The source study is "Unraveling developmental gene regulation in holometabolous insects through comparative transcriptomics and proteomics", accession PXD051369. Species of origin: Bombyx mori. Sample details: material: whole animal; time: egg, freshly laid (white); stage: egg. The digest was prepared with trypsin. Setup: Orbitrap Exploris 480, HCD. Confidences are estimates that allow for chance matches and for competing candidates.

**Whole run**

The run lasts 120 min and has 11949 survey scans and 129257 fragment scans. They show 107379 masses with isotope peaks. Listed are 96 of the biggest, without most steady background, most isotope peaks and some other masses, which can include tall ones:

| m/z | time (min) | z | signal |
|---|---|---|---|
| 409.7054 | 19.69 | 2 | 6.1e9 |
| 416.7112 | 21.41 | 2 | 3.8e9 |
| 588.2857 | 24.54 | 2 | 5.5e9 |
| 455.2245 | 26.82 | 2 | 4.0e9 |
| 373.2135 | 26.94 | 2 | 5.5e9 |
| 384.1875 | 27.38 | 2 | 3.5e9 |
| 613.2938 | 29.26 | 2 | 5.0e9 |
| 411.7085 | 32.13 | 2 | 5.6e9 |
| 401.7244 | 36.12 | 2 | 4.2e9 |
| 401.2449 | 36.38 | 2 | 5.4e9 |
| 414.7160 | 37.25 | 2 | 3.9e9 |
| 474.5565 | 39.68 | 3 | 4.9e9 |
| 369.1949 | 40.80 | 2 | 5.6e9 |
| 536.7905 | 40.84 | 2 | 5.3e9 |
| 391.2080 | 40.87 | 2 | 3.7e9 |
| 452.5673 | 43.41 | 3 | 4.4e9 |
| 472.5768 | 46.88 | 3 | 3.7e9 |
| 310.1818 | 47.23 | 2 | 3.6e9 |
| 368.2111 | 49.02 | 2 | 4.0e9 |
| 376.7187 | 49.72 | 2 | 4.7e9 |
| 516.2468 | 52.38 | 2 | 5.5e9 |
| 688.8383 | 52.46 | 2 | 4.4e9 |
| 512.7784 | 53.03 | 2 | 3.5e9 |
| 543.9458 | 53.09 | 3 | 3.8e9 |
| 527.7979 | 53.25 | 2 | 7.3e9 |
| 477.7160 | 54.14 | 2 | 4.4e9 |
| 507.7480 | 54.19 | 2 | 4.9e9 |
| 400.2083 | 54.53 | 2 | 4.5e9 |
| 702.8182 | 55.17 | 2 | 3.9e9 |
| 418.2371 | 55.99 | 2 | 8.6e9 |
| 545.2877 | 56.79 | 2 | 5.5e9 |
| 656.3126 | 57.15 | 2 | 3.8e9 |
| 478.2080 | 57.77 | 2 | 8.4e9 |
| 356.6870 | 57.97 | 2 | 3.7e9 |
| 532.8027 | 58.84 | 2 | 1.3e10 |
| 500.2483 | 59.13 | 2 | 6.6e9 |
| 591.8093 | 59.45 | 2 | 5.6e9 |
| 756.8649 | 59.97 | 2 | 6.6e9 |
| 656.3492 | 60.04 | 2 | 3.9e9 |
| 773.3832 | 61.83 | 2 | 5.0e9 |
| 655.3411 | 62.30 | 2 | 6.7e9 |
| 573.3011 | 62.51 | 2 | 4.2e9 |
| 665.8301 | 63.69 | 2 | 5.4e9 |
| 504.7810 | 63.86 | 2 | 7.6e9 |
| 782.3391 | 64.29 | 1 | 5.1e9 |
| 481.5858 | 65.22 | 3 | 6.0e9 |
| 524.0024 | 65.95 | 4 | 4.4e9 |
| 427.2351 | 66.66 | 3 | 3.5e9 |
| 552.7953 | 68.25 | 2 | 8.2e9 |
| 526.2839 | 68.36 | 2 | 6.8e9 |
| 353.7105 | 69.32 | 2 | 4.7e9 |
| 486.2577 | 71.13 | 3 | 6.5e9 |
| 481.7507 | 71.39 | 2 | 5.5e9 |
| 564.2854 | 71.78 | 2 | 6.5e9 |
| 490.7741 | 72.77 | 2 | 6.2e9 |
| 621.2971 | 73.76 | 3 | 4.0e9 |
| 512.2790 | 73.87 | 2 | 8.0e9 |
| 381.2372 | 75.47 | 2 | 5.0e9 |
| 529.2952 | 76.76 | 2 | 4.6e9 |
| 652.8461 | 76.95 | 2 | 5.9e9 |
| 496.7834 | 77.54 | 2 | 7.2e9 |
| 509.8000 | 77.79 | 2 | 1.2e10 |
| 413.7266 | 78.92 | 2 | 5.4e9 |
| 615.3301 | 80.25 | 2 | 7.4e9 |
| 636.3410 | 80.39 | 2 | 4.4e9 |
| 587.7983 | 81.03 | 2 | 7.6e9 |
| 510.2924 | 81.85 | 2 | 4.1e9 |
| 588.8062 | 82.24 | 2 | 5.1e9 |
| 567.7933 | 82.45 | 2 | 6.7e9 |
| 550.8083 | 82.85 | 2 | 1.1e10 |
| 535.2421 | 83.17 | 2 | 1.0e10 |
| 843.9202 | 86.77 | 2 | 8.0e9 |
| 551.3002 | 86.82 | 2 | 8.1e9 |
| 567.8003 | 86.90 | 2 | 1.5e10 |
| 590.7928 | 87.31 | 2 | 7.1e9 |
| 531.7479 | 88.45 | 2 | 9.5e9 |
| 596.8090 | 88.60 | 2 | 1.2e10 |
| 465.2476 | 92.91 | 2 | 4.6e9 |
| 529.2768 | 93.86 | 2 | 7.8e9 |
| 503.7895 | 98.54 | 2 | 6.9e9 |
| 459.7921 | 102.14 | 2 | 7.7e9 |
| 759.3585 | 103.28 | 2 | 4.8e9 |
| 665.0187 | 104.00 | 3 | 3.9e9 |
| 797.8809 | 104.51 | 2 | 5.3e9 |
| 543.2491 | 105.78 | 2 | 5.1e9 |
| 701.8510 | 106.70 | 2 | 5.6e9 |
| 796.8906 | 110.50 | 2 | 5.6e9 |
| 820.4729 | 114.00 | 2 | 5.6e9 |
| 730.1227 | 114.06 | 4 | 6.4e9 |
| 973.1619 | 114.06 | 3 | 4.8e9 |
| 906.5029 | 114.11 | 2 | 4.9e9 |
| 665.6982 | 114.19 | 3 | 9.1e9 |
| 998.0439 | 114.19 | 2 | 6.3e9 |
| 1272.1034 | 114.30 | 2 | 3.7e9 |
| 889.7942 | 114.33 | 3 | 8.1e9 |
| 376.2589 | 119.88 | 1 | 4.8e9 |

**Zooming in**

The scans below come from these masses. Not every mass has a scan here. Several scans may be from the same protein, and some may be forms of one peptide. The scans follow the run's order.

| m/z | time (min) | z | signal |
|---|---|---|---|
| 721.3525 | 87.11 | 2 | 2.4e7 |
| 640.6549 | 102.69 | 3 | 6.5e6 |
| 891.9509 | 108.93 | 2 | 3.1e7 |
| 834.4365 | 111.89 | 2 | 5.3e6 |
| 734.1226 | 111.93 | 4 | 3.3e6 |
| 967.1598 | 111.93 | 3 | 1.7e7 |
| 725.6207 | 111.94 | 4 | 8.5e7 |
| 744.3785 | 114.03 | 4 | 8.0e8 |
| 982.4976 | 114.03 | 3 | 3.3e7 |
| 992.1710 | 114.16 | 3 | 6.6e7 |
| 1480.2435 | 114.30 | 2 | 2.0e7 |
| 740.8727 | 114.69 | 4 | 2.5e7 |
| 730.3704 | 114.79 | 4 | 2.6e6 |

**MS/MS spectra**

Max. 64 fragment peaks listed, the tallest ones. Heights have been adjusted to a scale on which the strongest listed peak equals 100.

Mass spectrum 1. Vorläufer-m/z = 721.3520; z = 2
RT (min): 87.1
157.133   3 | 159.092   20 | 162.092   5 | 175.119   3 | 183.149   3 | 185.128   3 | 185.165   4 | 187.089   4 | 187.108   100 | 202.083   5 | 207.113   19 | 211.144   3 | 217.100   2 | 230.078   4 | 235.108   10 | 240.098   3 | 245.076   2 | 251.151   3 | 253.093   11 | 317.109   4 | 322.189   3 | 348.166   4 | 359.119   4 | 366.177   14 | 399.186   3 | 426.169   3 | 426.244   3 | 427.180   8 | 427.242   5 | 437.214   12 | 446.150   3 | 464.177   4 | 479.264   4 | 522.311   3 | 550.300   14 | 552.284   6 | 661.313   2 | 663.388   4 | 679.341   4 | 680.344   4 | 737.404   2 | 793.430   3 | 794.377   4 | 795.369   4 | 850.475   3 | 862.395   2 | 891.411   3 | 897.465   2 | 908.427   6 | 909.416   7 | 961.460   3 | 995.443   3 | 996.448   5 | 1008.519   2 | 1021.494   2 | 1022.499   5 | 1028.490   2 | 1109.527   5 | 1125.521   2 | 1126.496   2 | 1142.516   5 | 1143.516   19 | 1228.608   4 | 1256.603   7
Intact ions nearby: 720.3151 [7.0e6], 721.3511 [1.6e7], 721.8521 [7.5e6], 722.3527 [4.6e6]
Ions assigned:
187.108 → y2
207.113 → a2
366.177 → int LHD
437.214 → int ALHD
235.108 → b2
552.284 → y5
1142.516 → b10
317.109 → int SND
359.119 → int NDE
464.177 → b4
479.264 → int LHDL
446.150 → int SNDE
322.189 → int ALH
217.100 → b2-H2O
Putative peptide: FSNDEIALHDLPA
Estimated probability: 60%

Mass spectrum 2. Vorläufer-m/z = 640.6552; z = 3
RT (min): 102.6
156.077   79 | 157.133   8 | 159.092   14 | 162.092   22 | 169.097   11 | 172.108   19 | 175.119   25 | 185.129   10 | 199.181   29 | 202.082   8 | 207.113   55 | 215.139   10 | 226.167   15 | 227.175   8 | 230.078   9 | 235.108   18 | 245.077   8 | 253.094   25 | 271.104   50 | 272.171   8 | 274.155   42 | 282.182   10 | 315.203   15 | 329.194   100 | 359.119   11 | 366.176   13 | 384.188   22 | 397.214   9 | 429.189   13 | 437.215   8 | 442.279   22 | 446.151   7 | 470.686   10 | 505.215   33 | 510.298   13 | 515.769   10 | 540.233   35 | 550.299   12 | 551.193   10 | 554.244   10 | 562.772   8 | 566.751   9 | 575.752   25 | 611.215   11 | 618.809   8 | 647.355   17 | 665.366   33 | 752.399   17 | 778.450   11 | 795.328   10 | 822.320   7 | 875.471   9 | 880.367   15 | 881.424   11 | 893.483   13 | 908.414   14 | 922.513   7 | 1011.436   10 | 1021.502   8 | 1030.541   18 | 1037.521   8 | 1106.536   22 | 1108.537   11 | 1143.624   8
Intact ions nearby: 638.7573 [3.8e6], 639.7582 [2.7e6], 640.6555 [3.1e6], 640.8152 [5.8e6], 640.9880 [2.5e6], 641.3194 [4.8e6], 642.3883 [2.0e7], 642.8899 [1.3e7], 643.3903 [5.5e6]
Ions assigned:
156.077 → y1
207.113 → a2
271.104 → y2
665.366 → y6
253.094 → y2-H2O
384.188 → y3
1030.541 → y9
235.108 → b2
647.355 → y6-H2O
510.298 → int PAIID
893.483 → y8
366.176 → y3-H2O
550.299 → y5-H2O
359.119 → int NDE
778.450 → y7
515.769 → y9²⁺
282.182 → int LPA
875.471 → y8-H2O
437.215 → int ALHD
1143.624 → y10
446.151 → int SNDE
Putative peptide: FSNDEIALHDLPAIIDH
Estimated probability: 99%

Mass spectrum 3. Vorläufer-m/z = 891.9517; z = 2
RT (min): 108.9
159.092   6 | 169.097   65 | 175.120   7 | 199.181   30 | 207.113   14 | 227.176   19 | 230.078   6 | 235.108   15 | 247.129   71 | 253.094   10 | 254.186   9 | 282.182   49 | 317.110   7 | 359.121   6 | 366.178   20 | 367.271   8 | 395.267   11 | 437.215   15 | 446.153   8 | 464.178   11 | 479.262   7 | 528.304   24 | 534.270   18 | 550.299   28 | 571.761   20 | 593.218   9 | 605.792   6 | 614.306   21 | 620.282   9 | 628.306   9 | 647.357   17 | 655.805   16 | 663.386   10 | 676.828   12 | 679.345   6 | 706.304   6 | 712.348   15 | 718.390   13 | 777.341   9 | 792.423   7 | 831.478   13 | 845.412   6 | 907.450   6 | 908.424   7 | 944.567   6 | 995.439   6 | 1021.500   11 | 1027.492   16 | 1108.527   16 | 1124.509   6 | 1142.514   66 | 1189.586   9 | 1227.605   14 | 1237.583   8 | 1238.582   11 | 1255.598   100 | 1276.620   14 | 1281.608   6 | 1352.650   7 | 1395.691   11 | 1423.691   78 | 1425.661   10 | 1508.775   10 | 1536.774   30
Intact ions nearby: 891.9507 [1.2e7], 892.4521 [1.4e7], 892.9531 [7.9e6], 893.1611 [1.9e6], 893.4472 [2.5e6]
Against scan 2, the neutral mass is about 137.05 Da lighter. Recurring here: that scan's b2. Moved by the same mass: scan 2's y3 to 247.129 (y2 here), y6 to 528.304 (y5 here).
Ions assigned:
1255.598 → b11
1423.691 → b13
247.129 → y2
1142.514 → b10
169.097 → int PA
282.182 → int LPA
199.181 → int II-CO
1536.774 → b14
528.304 → y5
571.761 → b10²⁺
366.178 → int LHD
227.176 → int II
1027.492 → b9
235.108 → b2
712.348 → b13²⁺
437.215 → int ALHD
1227.605 → a11
207.113 → a2
676.828 → b12²⁺
1238.582 → b11-NH3
1395.691 → a13
464.178 → b4
395.267 → int LPAI
1508.775 → a14
253.094 → int HD
628.306 → b11²⁺
593.218 → b5
777.341 → b7
446.153 → int SNDE
1237.583 → b11-H2O
1352.650 → b12
317.110 → int SND
479.262 → int LHDL
230.078 → int ND
1124.509 → b10-H2O
359.121 → int NDE
706.304 → b6
Putative peptide: FSNDEIALHDLPAIID
Estimated probability: 99%

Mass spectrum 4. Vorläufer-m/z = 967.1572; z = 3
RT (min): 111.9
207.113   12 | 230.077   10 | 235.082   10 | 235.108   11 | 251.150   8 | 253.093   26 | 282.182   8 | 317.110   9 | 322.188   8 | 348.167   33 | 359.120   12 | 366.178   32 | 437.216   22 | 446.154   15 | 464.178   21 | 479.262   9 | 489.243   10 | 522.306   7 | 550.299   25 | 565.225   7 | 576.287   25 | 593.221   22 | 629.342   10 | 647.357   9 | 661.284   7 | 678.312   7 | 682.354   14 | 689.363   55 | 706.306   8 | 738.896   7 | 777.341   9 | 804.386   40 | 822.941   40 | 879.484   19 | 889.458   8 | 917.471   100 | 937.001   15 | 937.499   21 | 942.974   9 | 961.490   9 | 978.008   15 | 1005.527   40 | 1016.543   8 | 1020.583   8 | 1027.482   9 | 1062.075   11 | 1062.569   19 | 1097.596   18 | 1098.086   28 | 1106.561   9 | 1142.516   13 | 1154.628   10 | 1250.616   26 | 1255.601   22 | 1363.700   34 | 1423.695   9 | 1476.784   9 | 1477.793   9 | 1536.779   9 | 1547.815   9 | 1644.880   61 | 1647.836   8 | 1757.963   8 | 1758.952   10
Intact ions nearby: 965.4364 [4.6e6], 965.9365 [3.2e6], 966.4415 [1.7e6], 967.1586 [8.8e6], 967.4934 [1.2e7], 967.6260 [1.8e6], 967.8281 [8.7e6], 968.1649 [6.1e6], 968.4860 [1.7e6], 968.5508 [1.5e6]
Against scan 2, the neutral mass is about 979.51 Da heavier. The peaks in common include that scan's b2. Moved by the same mass, divided by the ion's charge: that scan's y2 to 1250.616 (y11 here), y3 to 1363.700 (y12 here), y6 to 1644.880 (y15 here), y7 to 1757.963 (y16 here), y9²⁺ to 1005.527 (y18²⁺ here).
Ions assigned:
917.471 → y8
1644.880 → y15
689.363 → y6
804.386 → y7
822.941 → y15²⁺
1005.527 → y18²⁺
1363.700 → y12
348.167 → int ID(-18.01)H
366.178 → int LHD
1250.616 → y11
253.093 → int HD
593.221 → b5
437.216 → int ALHD
1255.601 → b11
464.178 → b4
937.499 → y17²⁺ iso1
1062.569 → y19²⁺ iso1
879.484 → y16²⁺
1097.596 → y20²⁺
937.001 → y17²⁺
446.154 → int SNDE
682.354 → y12²⁺
1142.516 → b10
207.113 → a2
359.120 → int NDE
235.108 → b2
1062.075 → y19²⁺
489.243 → y4
235.082 → int D(-18.01)H
1758.952 → y16 iso1
629.342 → int PAIID(-18.01)H
230.077 → int ND
1536.779 → b14
1027.482 → b9
1547.815 → y14
1423.695 → b13
479.262 → int LHDL
1477.793 → y13 iso1
777.341 → b7
317.110 → int SND
1476.784 → y13
961.490 → prec-NH3³⁺
282.182 → int LPA
322.188 → int ALH
1757.963 → y16
706.306 → b6
1016.543 → y9
251.150 → int LH
565.225 → a5
678.312 → a6
738.896 → y13²⁺
Putative peptide: FSNDEIALHDLPAIID(-18.01)HVLDISGQER
Estimated probability: 90%

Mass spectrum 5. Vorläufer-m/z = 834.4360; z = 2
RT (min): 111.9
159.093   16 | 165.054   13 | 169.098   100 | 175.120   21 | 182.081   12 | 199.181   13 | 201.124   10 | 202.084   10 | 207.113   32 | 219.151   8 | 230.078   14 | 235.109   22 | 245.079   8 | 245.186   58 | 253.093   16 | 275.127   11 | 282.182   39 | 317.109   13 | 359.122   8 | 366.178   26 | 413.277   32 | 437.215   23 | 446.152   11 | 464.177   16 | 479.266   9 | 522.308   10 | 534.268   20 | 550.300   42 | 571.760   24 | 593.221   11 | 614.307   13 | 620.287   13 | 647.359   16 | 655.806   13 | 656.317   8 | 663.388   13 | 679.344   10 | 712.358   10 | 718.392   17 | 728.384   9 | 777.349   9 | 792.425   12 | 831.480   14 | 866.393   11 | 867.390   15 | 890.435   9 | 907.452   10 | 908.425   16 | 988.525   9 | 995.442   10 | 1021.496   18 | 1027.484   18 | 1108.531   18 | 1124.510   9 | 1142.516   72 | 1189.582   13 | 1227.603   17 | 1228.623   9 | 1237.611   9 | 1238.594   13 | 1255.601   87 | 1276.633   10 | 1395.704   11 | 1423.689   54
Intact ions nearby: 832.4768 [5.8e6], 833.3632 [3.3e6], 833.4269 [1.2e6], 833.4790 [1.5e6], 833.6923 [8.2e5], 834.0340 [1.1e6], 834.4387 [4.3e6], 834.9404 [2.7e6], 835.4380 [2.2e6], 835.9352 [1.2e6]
Relative to scan 3, this peptide measures about 115.03 Da lighter. Shared peaks include scan 3's b5, b7, b9, b10, b10²⁺, b11, b13 and b13²⁺. Moved by the same mass: that scan's y5 to 413.277 (y4 here).
Ions assigned:
1255.601 → b11
1142.516 → b10
245.186 → y2
1423.689 → b13
282.182 → int LPA
207.113 → a2
413.277 → y4
366.178 → int LHD
571.760 → b10²⁺
437.215 → int ALHD
235.109 → b2
1027.484 → b9
1227.603 → a11
464.177 → b4
317.109 → int SND
446.152 → int SNDE
593.221 → b5
712.358 → b13²⁺
1124.510 → b10-H2O
479.266 → int LHDL
777.349 → b7
890.435 → b8
359.122 → int NDE
Putative peptide: FSNDEIALHDLPAII
Estimated probability: 99%

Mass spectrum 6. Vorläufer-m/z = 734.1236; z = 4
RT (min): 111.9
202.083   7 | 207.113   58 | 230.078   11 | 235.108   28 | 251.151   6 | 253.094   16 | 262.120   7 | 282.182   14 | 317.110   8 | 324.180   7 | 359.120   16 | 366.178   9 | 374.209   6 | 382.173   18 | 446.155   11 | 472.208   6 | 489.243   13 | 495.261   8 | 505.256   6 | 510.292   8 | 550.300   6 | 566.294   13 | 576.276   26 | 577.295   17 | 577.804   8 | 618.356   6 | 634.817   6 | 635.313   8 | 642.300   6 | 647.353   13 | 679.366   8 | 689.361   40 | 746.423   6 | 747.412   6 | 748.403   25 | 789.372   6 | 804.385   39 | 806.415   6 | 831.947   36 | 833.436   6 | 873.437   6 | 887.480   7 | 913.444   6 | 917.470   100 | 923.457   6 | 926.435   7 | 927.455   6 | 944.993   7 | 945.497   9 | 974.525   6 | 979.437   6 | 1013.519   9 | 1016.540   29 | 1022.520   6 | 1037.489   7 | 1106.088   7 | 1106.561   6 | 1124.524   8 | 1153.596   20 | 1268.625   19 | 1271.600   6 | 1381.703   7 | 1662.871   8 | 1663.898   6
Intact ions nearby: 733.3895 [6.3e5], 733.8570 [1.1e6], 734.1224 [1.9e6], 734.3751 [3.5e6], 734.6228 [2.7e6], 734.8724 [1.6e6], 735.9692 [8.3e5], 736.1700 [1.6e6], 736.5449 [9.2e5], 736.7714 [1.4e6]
Ions assigned:
917.470 → y8
207.113 → a2
689.361 → y6
804.385 → y7
831.947 → y15²⁺
1016.540 → y9
235.108 → b2
576.276 → y5
1153.596 → y10
1268.625 → y11
382.173 → int LH(+15.99)D
577.295 → y10²⁺
253.094 → int DH
359.120 → int NDE
282.182 → int LPA
489.243 → y4
647.353 → int PAIIDH
230.078 → int ND
446.155 → int SNDE
366.178 → int IDH
1013.519 → y18-H2O²⁺
1662.871 → y15
635.313 → y11²⁺ iso1
510.292 → int PAIID
317.110 → int SND
495.261 → int LH(+15.99)DL
1381.703 → y12
1106.088 → y20-NH3²⁺
202.083 → int SN
1271.600 → b11
833.436 → b15²⁺
1022.520 → y18²⁺
472.208 → int NDEI
634.817 → y11²⁺
Putative peptide: FSNDEIALH(+15.99)DLPAIIDHVLDISGQER
Estimated probability: 35%

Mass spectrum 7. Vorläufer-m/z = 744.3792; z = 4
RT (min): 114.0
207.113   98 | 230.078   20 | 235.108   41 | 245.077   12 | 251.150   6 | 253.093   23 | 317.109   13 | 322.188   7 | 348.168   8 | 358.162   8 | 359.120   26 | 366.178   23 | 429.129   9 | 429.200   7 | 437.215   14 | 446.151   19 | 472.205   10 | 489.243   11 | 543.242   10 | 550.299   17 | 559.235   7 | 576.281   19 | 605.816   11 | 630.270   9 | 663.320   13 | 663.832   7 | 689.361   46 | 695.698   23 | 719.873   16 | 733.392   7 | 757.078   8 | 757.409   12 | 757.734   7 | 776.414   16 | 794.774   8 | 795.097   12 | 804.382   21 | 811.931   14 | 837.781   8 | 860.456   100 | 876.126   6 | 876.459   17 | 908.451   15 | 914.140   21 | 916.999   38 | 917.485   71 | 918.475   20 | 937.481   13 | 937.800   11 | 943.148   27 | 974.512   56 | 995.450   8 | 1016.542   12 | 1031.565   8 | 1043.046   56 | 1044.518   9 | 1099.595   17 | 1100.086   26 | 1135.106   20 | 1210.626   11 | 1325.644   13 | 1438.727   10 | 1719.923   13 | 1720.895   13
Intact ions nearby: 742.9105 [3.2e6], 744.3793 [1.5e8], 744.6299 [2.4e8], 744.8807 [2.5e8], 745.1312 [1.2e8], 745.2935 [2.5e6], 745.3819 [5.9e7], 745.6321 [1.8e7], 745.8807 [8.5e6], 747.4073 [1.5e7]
Against scan 4, this peptide measures about 75.04 Da heavier. The peaks in common include that scan's b2, y4, y6, y7, y8 and y9. Shifted by that mass, divided by the ion's charge: scan 4's y11 to 1325.644, y12 to 1438.727, y12²⁺ to 719.873, y13²⁺ to 776.414, y15 to 1719.923.
Ions assigned:
860.456 → y15²⁺
207.113 → a2
917.485 → y8
1043.046 → y18²⁺
974.512 → y17²⁺
689.361 → y6
235.108 → b2
916.999 → y16²⁺
943.148 → y25³⁺
359.120 → int NDE
366.178 → int LHD
253.093 → int HD
695.698 → y18³⁺
804.382 → y7
914.140 → y24³⁺
1135.106 → y20²⁺
230.078 → int ND
576.281 → y5
446.151 → int SNDE
1099.595 → y19²⁺
876.459 → y23³⁺ iso1
776.414 → y13²⁺
719.873 → y12²⁺
811.931 → y14²⁺
437.215 → int ALHD
1719.923 → y15
317.109 → int SND
1325.644 → y11
663.320 → y11²⁺
245.077 → int DE
1016.542 → y9
757.409 → y20³⁺ iso1
1210.626 → y10
605.816 → y10²⁺
489.243 → y4
472.205 → int NDEI
1438.727 → y12
837.781 → y22³⁺
794.774 → y21³⁺
358.162 → int DEI
757.078 → y20³⁺
733.392 → y19³⁺
429.200 → int DEIA
322.188 → int ALH
876.126 → y23³⁺
251.150 → int LH
Putative peptide: FSNDEIALHDLPAIIDH(+57.02)VLDISGQER
Estimated probability: 90%

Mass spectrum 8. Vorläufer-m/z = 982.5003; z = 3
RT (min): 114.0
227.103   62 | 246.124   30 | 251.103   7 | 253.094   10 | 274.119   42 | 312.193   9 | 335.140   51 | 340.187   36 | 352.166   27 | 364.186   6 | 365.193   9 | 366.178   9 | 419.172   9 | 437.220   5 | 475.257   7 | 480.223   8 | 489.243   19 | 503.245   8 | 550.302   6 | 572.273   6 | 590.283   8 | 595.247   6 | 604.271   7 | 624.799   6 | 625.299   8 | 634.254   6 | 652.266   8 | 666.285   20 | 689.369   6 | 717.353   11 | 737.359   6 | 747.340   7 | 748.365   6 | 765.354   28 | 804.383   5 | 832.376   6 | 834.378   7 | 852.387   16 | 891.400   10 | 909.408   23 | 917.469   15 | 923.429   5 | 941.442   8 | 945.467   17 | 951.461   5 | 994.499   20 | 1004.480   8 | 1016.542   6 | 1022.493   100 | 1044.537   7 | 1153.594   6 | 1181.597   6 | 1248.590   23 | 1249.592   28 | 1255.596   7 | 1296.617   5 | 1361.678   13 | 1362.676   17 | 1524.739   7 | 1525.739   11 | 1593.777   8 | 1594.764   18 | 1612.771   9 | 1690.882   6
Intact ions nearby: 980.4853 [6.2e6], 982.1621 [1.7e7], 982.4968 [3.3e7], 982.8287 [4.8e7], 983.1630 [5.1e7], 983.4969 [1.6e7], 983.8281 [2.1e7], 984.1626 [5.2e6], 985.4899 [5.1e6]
Ions assigned:
489.243 → y4
945.467 → y8
717.353 → y6
1044.537 → y9
604.271 → y5
1255.596 → b11
832.376 → y7
1181.597 → y10
1690.882 → y15
1296.617 → y11
Putative peptide: FSNDEIALHDLPAIIDHVLDIS(+27.99)GQER
Estimated probability: 40%

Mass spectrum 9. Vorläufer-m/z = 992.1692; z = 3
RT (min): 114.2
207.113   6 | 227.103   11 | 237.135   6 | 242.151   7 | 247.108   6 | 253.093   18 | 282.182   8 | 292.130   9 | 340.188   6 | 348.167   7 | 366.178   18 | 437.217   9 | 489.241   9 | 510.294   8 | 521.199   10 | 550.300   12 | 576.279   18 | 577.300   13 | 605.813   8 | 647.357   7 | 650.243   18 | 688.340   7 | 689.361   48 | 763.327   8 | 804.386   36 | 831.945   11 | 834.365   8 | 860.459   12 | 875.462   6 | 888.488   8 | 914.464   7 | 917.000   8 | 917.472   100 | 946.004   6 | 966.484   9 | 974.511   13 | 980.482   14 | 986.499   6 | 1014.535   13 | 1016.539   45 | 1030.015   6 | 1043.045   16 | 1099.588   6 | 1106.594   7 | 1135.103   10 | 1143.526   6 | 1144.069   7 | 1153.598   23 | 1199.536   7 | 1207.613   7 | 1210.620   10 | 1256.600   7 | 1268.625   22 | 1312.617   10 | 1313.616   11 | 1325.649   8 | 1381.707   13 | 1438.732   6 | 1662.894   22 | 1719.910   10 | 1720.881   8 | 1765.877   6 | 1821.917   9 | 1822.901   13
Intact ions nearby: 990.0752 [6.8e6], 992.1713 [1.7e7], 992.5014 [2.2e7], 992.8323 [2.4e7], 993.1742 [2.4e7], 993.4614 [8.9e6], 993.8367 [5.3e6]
The same neutral mass as scan 7, in a different charge state and at about the same time. A modification may sit on another residue here, which would move the fragments between the two sites. Shared peaks include that scan's y4, y5, y6, y7, y8 and y9.
Ions assigned:
917.472 → y8
689.361 → y6
1016.539 → y9
804.386 → y7
1153.598 → y10
1662.894 → y15
1268.625 → y11
650.243 → b5
253.093 → int HD
576.279 → y5
366.178 → int LHD
1381.707 → y12
577.300 → y10²⁺
1014.535 → y18²⁺
831.945 → y15²⁺
1313.616 → b11 iso1
1312.617 → b11
521.199 → b4
437.217 → int ALHD
489.241 → y4
1821.917 → b16
292.130 → b2
834.365 → b7
510.294 → int PAIID
282.182 → int LPA
888.488 → y16²⁺
763.327 → b6
1106.594 → y20²⁺
647.357 → int PAIIDH
1199.536 → b10
986.499 → prec-NH3³⁺
946.004 → y17²⁺
237.135 → int HV
Putative peptide: (+57.02)-FSNDEIALHDLPAIIDHVLDISGQER
Estimated probability: 65%

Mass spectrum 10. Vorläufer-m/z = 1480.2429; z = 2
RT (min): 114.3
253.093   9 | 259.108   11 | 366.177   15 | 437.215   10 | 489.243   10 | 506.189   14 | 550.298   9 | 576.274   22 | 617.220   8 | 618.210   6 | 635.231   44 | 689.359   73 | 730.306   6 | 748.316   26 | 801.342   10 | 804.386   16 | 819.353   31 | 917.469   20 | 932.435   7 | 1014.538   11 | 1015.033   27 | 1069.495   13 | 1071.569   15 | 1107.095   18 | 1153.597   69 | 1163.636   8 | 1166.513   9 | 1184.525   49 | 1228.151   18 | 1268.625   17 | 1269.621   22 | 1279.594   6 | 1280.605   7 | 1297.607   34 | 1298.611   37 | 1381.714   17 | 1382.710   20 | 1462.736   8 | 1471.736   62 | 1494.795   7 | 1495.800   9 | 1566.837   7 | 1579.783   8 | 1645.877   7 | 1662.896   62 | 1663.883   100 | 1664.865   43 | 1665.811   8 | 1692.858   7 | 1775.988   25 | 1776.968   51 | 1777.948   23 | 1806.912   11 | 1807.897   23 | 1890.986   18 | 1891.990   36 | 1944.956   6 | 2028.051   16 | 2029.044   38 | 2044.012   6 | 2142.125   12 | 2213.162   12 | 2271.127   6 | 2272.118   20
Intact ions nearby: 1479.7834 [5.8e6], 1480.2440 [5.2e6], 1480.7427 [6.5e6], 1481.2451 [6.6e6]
Against scan 7, this peptide measures about 15.02 Da lighter. Shared peaks include that scan's y4, y5, y6, y7 and y8.
Ions assigned:
689.359 → y6
1153.597 → y10
1662.896 → y15
1471.736 → prec-NH3²⁺
1184.525 → b10
635.231 → b5
2029.044 → y18 iso1
1298.611 → b11 iso1
1891.990 → y17 iso1
1297.607 → b11
819.353 → b7
1015.033 → y18²⁺ iso1
748.316 → b6
1269.621 → a11
576.274 → y5
917.469 → y8
1382.710 → y12 iso1
1890.986 → y17
1381.714 → y12
1268.625 → y11
804.386 → y7
2028.051 → y18
366.177 → int LHD
506.189 → b4
1069.495 → b9
1014.538 → y18²⁺
259.108 → b2-H2O
437.215 → int ALHD
801.342 → b7-H2O
489.243 → y4
253.093 → int HD
1166.513 → b10-H2O
1495.800 → y13 iso1
617.220 → b5-H2O
1494.795 → y13
1280.605 → b11-H2O iso1
932.435 → b8
618.210 → b5-NH3
730.306 → b6-H2O
1279.594 → b11-H2O
2271.127 → b20
Putative peptide: (+42.01)-FSNDEIALHDLPAIIDHVLDISGQER
Estimated probability: 70%

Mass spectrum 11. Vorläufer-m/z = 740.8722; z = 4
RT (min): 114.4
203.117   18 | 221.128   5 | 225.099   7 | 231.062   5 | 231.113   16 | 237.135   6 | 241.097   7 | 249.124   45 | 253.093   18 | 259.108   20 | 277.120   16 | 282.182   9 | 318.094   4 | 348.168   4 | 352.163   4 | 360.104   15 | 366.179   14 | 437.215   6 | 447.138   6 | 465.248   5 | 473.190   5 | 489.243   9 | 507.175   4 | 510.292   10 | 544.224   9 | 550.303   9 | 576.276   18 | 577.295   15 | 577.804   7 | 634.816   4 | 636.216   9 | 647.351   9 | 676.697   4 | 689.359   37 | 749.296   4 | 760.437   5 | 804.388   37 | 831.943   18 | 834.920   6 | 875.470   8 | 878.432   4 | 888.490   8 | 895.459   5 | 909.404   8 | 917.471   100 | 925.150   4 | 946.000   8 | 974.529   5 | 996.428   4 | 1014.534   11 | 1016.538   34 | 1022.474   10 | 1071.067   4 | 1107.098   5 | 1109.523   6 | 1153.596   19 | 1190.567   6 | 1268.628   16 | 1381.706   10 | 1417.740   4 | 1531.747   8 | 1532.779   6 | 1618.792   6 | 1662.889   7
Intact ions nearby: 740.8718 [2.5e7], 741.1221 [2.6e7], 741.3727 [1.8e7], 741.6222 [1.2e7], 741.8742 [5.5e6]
Relative to scan 7, this peptide measures about 14.03 Da lighter. The peaks in common include that scan's y4, y5, y6, y7, y8 and y9.
Ions assigned:
917.471 → y8
804.388 → y7
689.359 → y6
1016.538 → y9
1153.596 → y10
831.943 → y15²⁺
253.093 → int HD
576.276 → y5
1268.628 → y11
577.295 → y10²⁺
366.179 → int LHD
1014.534 → y18²⁺
510.292 → int PAIID
1381.706 → y12
282.182 → int LPA
636.216 → b5
647.351 → int PAIIDH
489.243 → y4
888.490 → y16²⁺
946.000 → y17²⁺
1662.889 → y15
225.099 → int HD-CO
237.135 → int HV
437.215 → int ALHD
465.248 → int IDHV
352.163 → int DHV
1071.067 → y19²⁺
676.697 → y18³⁺
634.816 → y11²⁺
507.175 → b4
Putative peptide: (+43.01)-FSNDEIALHDLPAIIDHVLDISGQER
Estimated probability: 75%

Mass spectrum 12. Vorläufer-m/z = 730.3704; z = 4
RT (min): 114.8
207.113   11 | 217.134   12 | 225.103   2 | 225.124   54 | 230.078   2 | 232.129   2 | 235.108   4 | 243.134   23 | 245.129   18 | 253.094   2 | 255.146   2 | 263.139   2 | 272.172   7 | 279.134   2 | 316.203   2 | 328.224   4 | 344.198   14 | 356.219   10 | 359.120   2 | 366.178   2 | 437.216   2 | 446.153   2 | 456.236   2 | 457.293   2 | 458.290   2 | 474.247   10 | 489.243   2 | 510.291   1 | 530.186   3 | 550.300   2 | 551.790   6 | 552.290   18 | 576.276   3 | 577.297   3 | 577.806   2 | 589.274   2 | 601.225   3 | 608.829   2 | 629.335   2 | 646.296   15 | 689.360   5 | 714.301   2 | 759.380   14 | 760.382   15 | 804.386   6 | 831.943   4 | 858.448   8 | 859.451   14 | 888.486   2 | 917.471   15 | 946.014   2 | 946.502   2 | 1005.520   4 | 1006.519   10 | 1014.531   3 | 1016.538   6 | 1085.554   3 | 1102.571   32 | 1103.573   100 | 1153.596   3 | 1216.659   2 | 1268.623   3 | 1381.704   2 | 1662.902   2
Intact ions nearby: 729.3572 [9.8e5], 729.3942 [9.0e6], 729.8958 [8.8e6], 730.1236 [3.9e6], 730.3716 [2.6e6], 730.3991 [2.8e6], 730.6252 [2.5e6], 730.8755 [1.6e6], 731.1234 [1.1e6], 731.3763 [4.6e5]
Compared with scan 7, the neutral mass is about 56.04 Da lighter. Shared peaks include scan 7's b2, y4, y5, y6, y7, y8 and y9.
Ions assigned:
245.129 → y4²⁺
760.382 → b14-H2O²⁺
917.471 → y8
207.113 → a2
1016.538 → y9
804.386 → y7
689.360 → y6
235.108 → b2
1005.520 → y18-H2O²⁺
831.943 → y15²⁺
576.276 → y5
1014.531 → y18²⁺
577.297 → y10²⁺
1268.623 → y11
1153.596 → y10
366.178 → int LHD
1662.902 → y15
888.486 → y16²⁺
489.243 → y4
437.216 → int ALHD
1381.704 → y12
510.291 → int PAIID
Putative peptide: FSN(+0.98)DEIALHDLPAIIDHVLDISGQER
Estimated probability: 70%
Lower-ranked matches: FSNDEIALHDLPAIIDHVLDISGQER with an M+1 precursor (20%)

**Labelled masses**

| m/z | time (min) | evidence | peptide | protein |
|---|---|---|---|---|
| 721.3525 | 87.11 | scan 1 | FSNDEIALHDLPA (uncertain) | Egg-specific protein (Q17219), if the peptide is right |
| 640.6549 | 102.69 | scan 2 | FSNDEIALHDLPAIIDH | Egg-specific protein (Q17219) |
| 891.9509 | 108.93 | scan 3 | FSNDEIALHDLPAIID | Egg-specific protein (Q17219) |
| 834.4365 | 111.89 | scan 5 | FSNDEIALHDLPAII | Egg-specific protein (Q17219) |
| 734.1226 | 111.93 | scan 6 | FSNDEIALH(+15.99)DLPAIIDHVLDISGQER (only a guess) | Egg-specific protein (Q17219), if the peptide is right |
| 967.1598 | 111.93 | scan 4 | FSNDEIALHDLPAIID(-18.01)HVLDISGQER | Egg-specific protein (Q17219) |
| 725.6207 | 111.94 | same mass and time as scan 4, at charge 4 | FSNDEIALHDLPAIID(-18.01)HVLDISGQER | Egg-specific protein (Q17219) |
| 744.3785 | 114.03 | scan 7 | FSNDEIALHDLPAIIDH(+57.02)VLDISGQER | Egg-specific protein (Q17219) |
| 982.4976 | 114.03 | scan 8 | FSNDEIALHDLPAIIDHVLDIS(+27.99)GQER (only a guess) | Egg-specific protein (Q17219), if the peptide is right |
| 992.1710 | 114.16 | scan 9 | (+57.02)-FSNDEIALHDLPAIIDHVLDISGQER (uncertain) | Egg-specific protein (Q17219), if the peptide is right |
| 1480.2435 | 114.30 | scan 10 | (+42.01)-FSNDEIALHDLPAIIDHVLDISGQER (uncertain) | Egg-specific protein (Q17219), if the peptide is right |
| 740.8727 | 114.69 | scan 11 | (+43.01)-FSNDEIALHDLPAIIDHVLDISGQER (uncertain) | Egg-specific protein (Q17219), if the peptide is right |
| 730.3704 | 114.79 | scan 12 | FSN(+0.98)DEIALHDLPAIIDHVLDISGQER (uncertain) | Egg-specific protein (Q17219) |

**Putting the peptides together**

- Scans 2, 3, 4, 5, 7 and 12: 4 peptides of Egg-specific protein (693022, Q17219). These scans cover residues 296-321 of its 559 residues. Scans 1, 6, 8, 9, 10 and 11 may belong here too.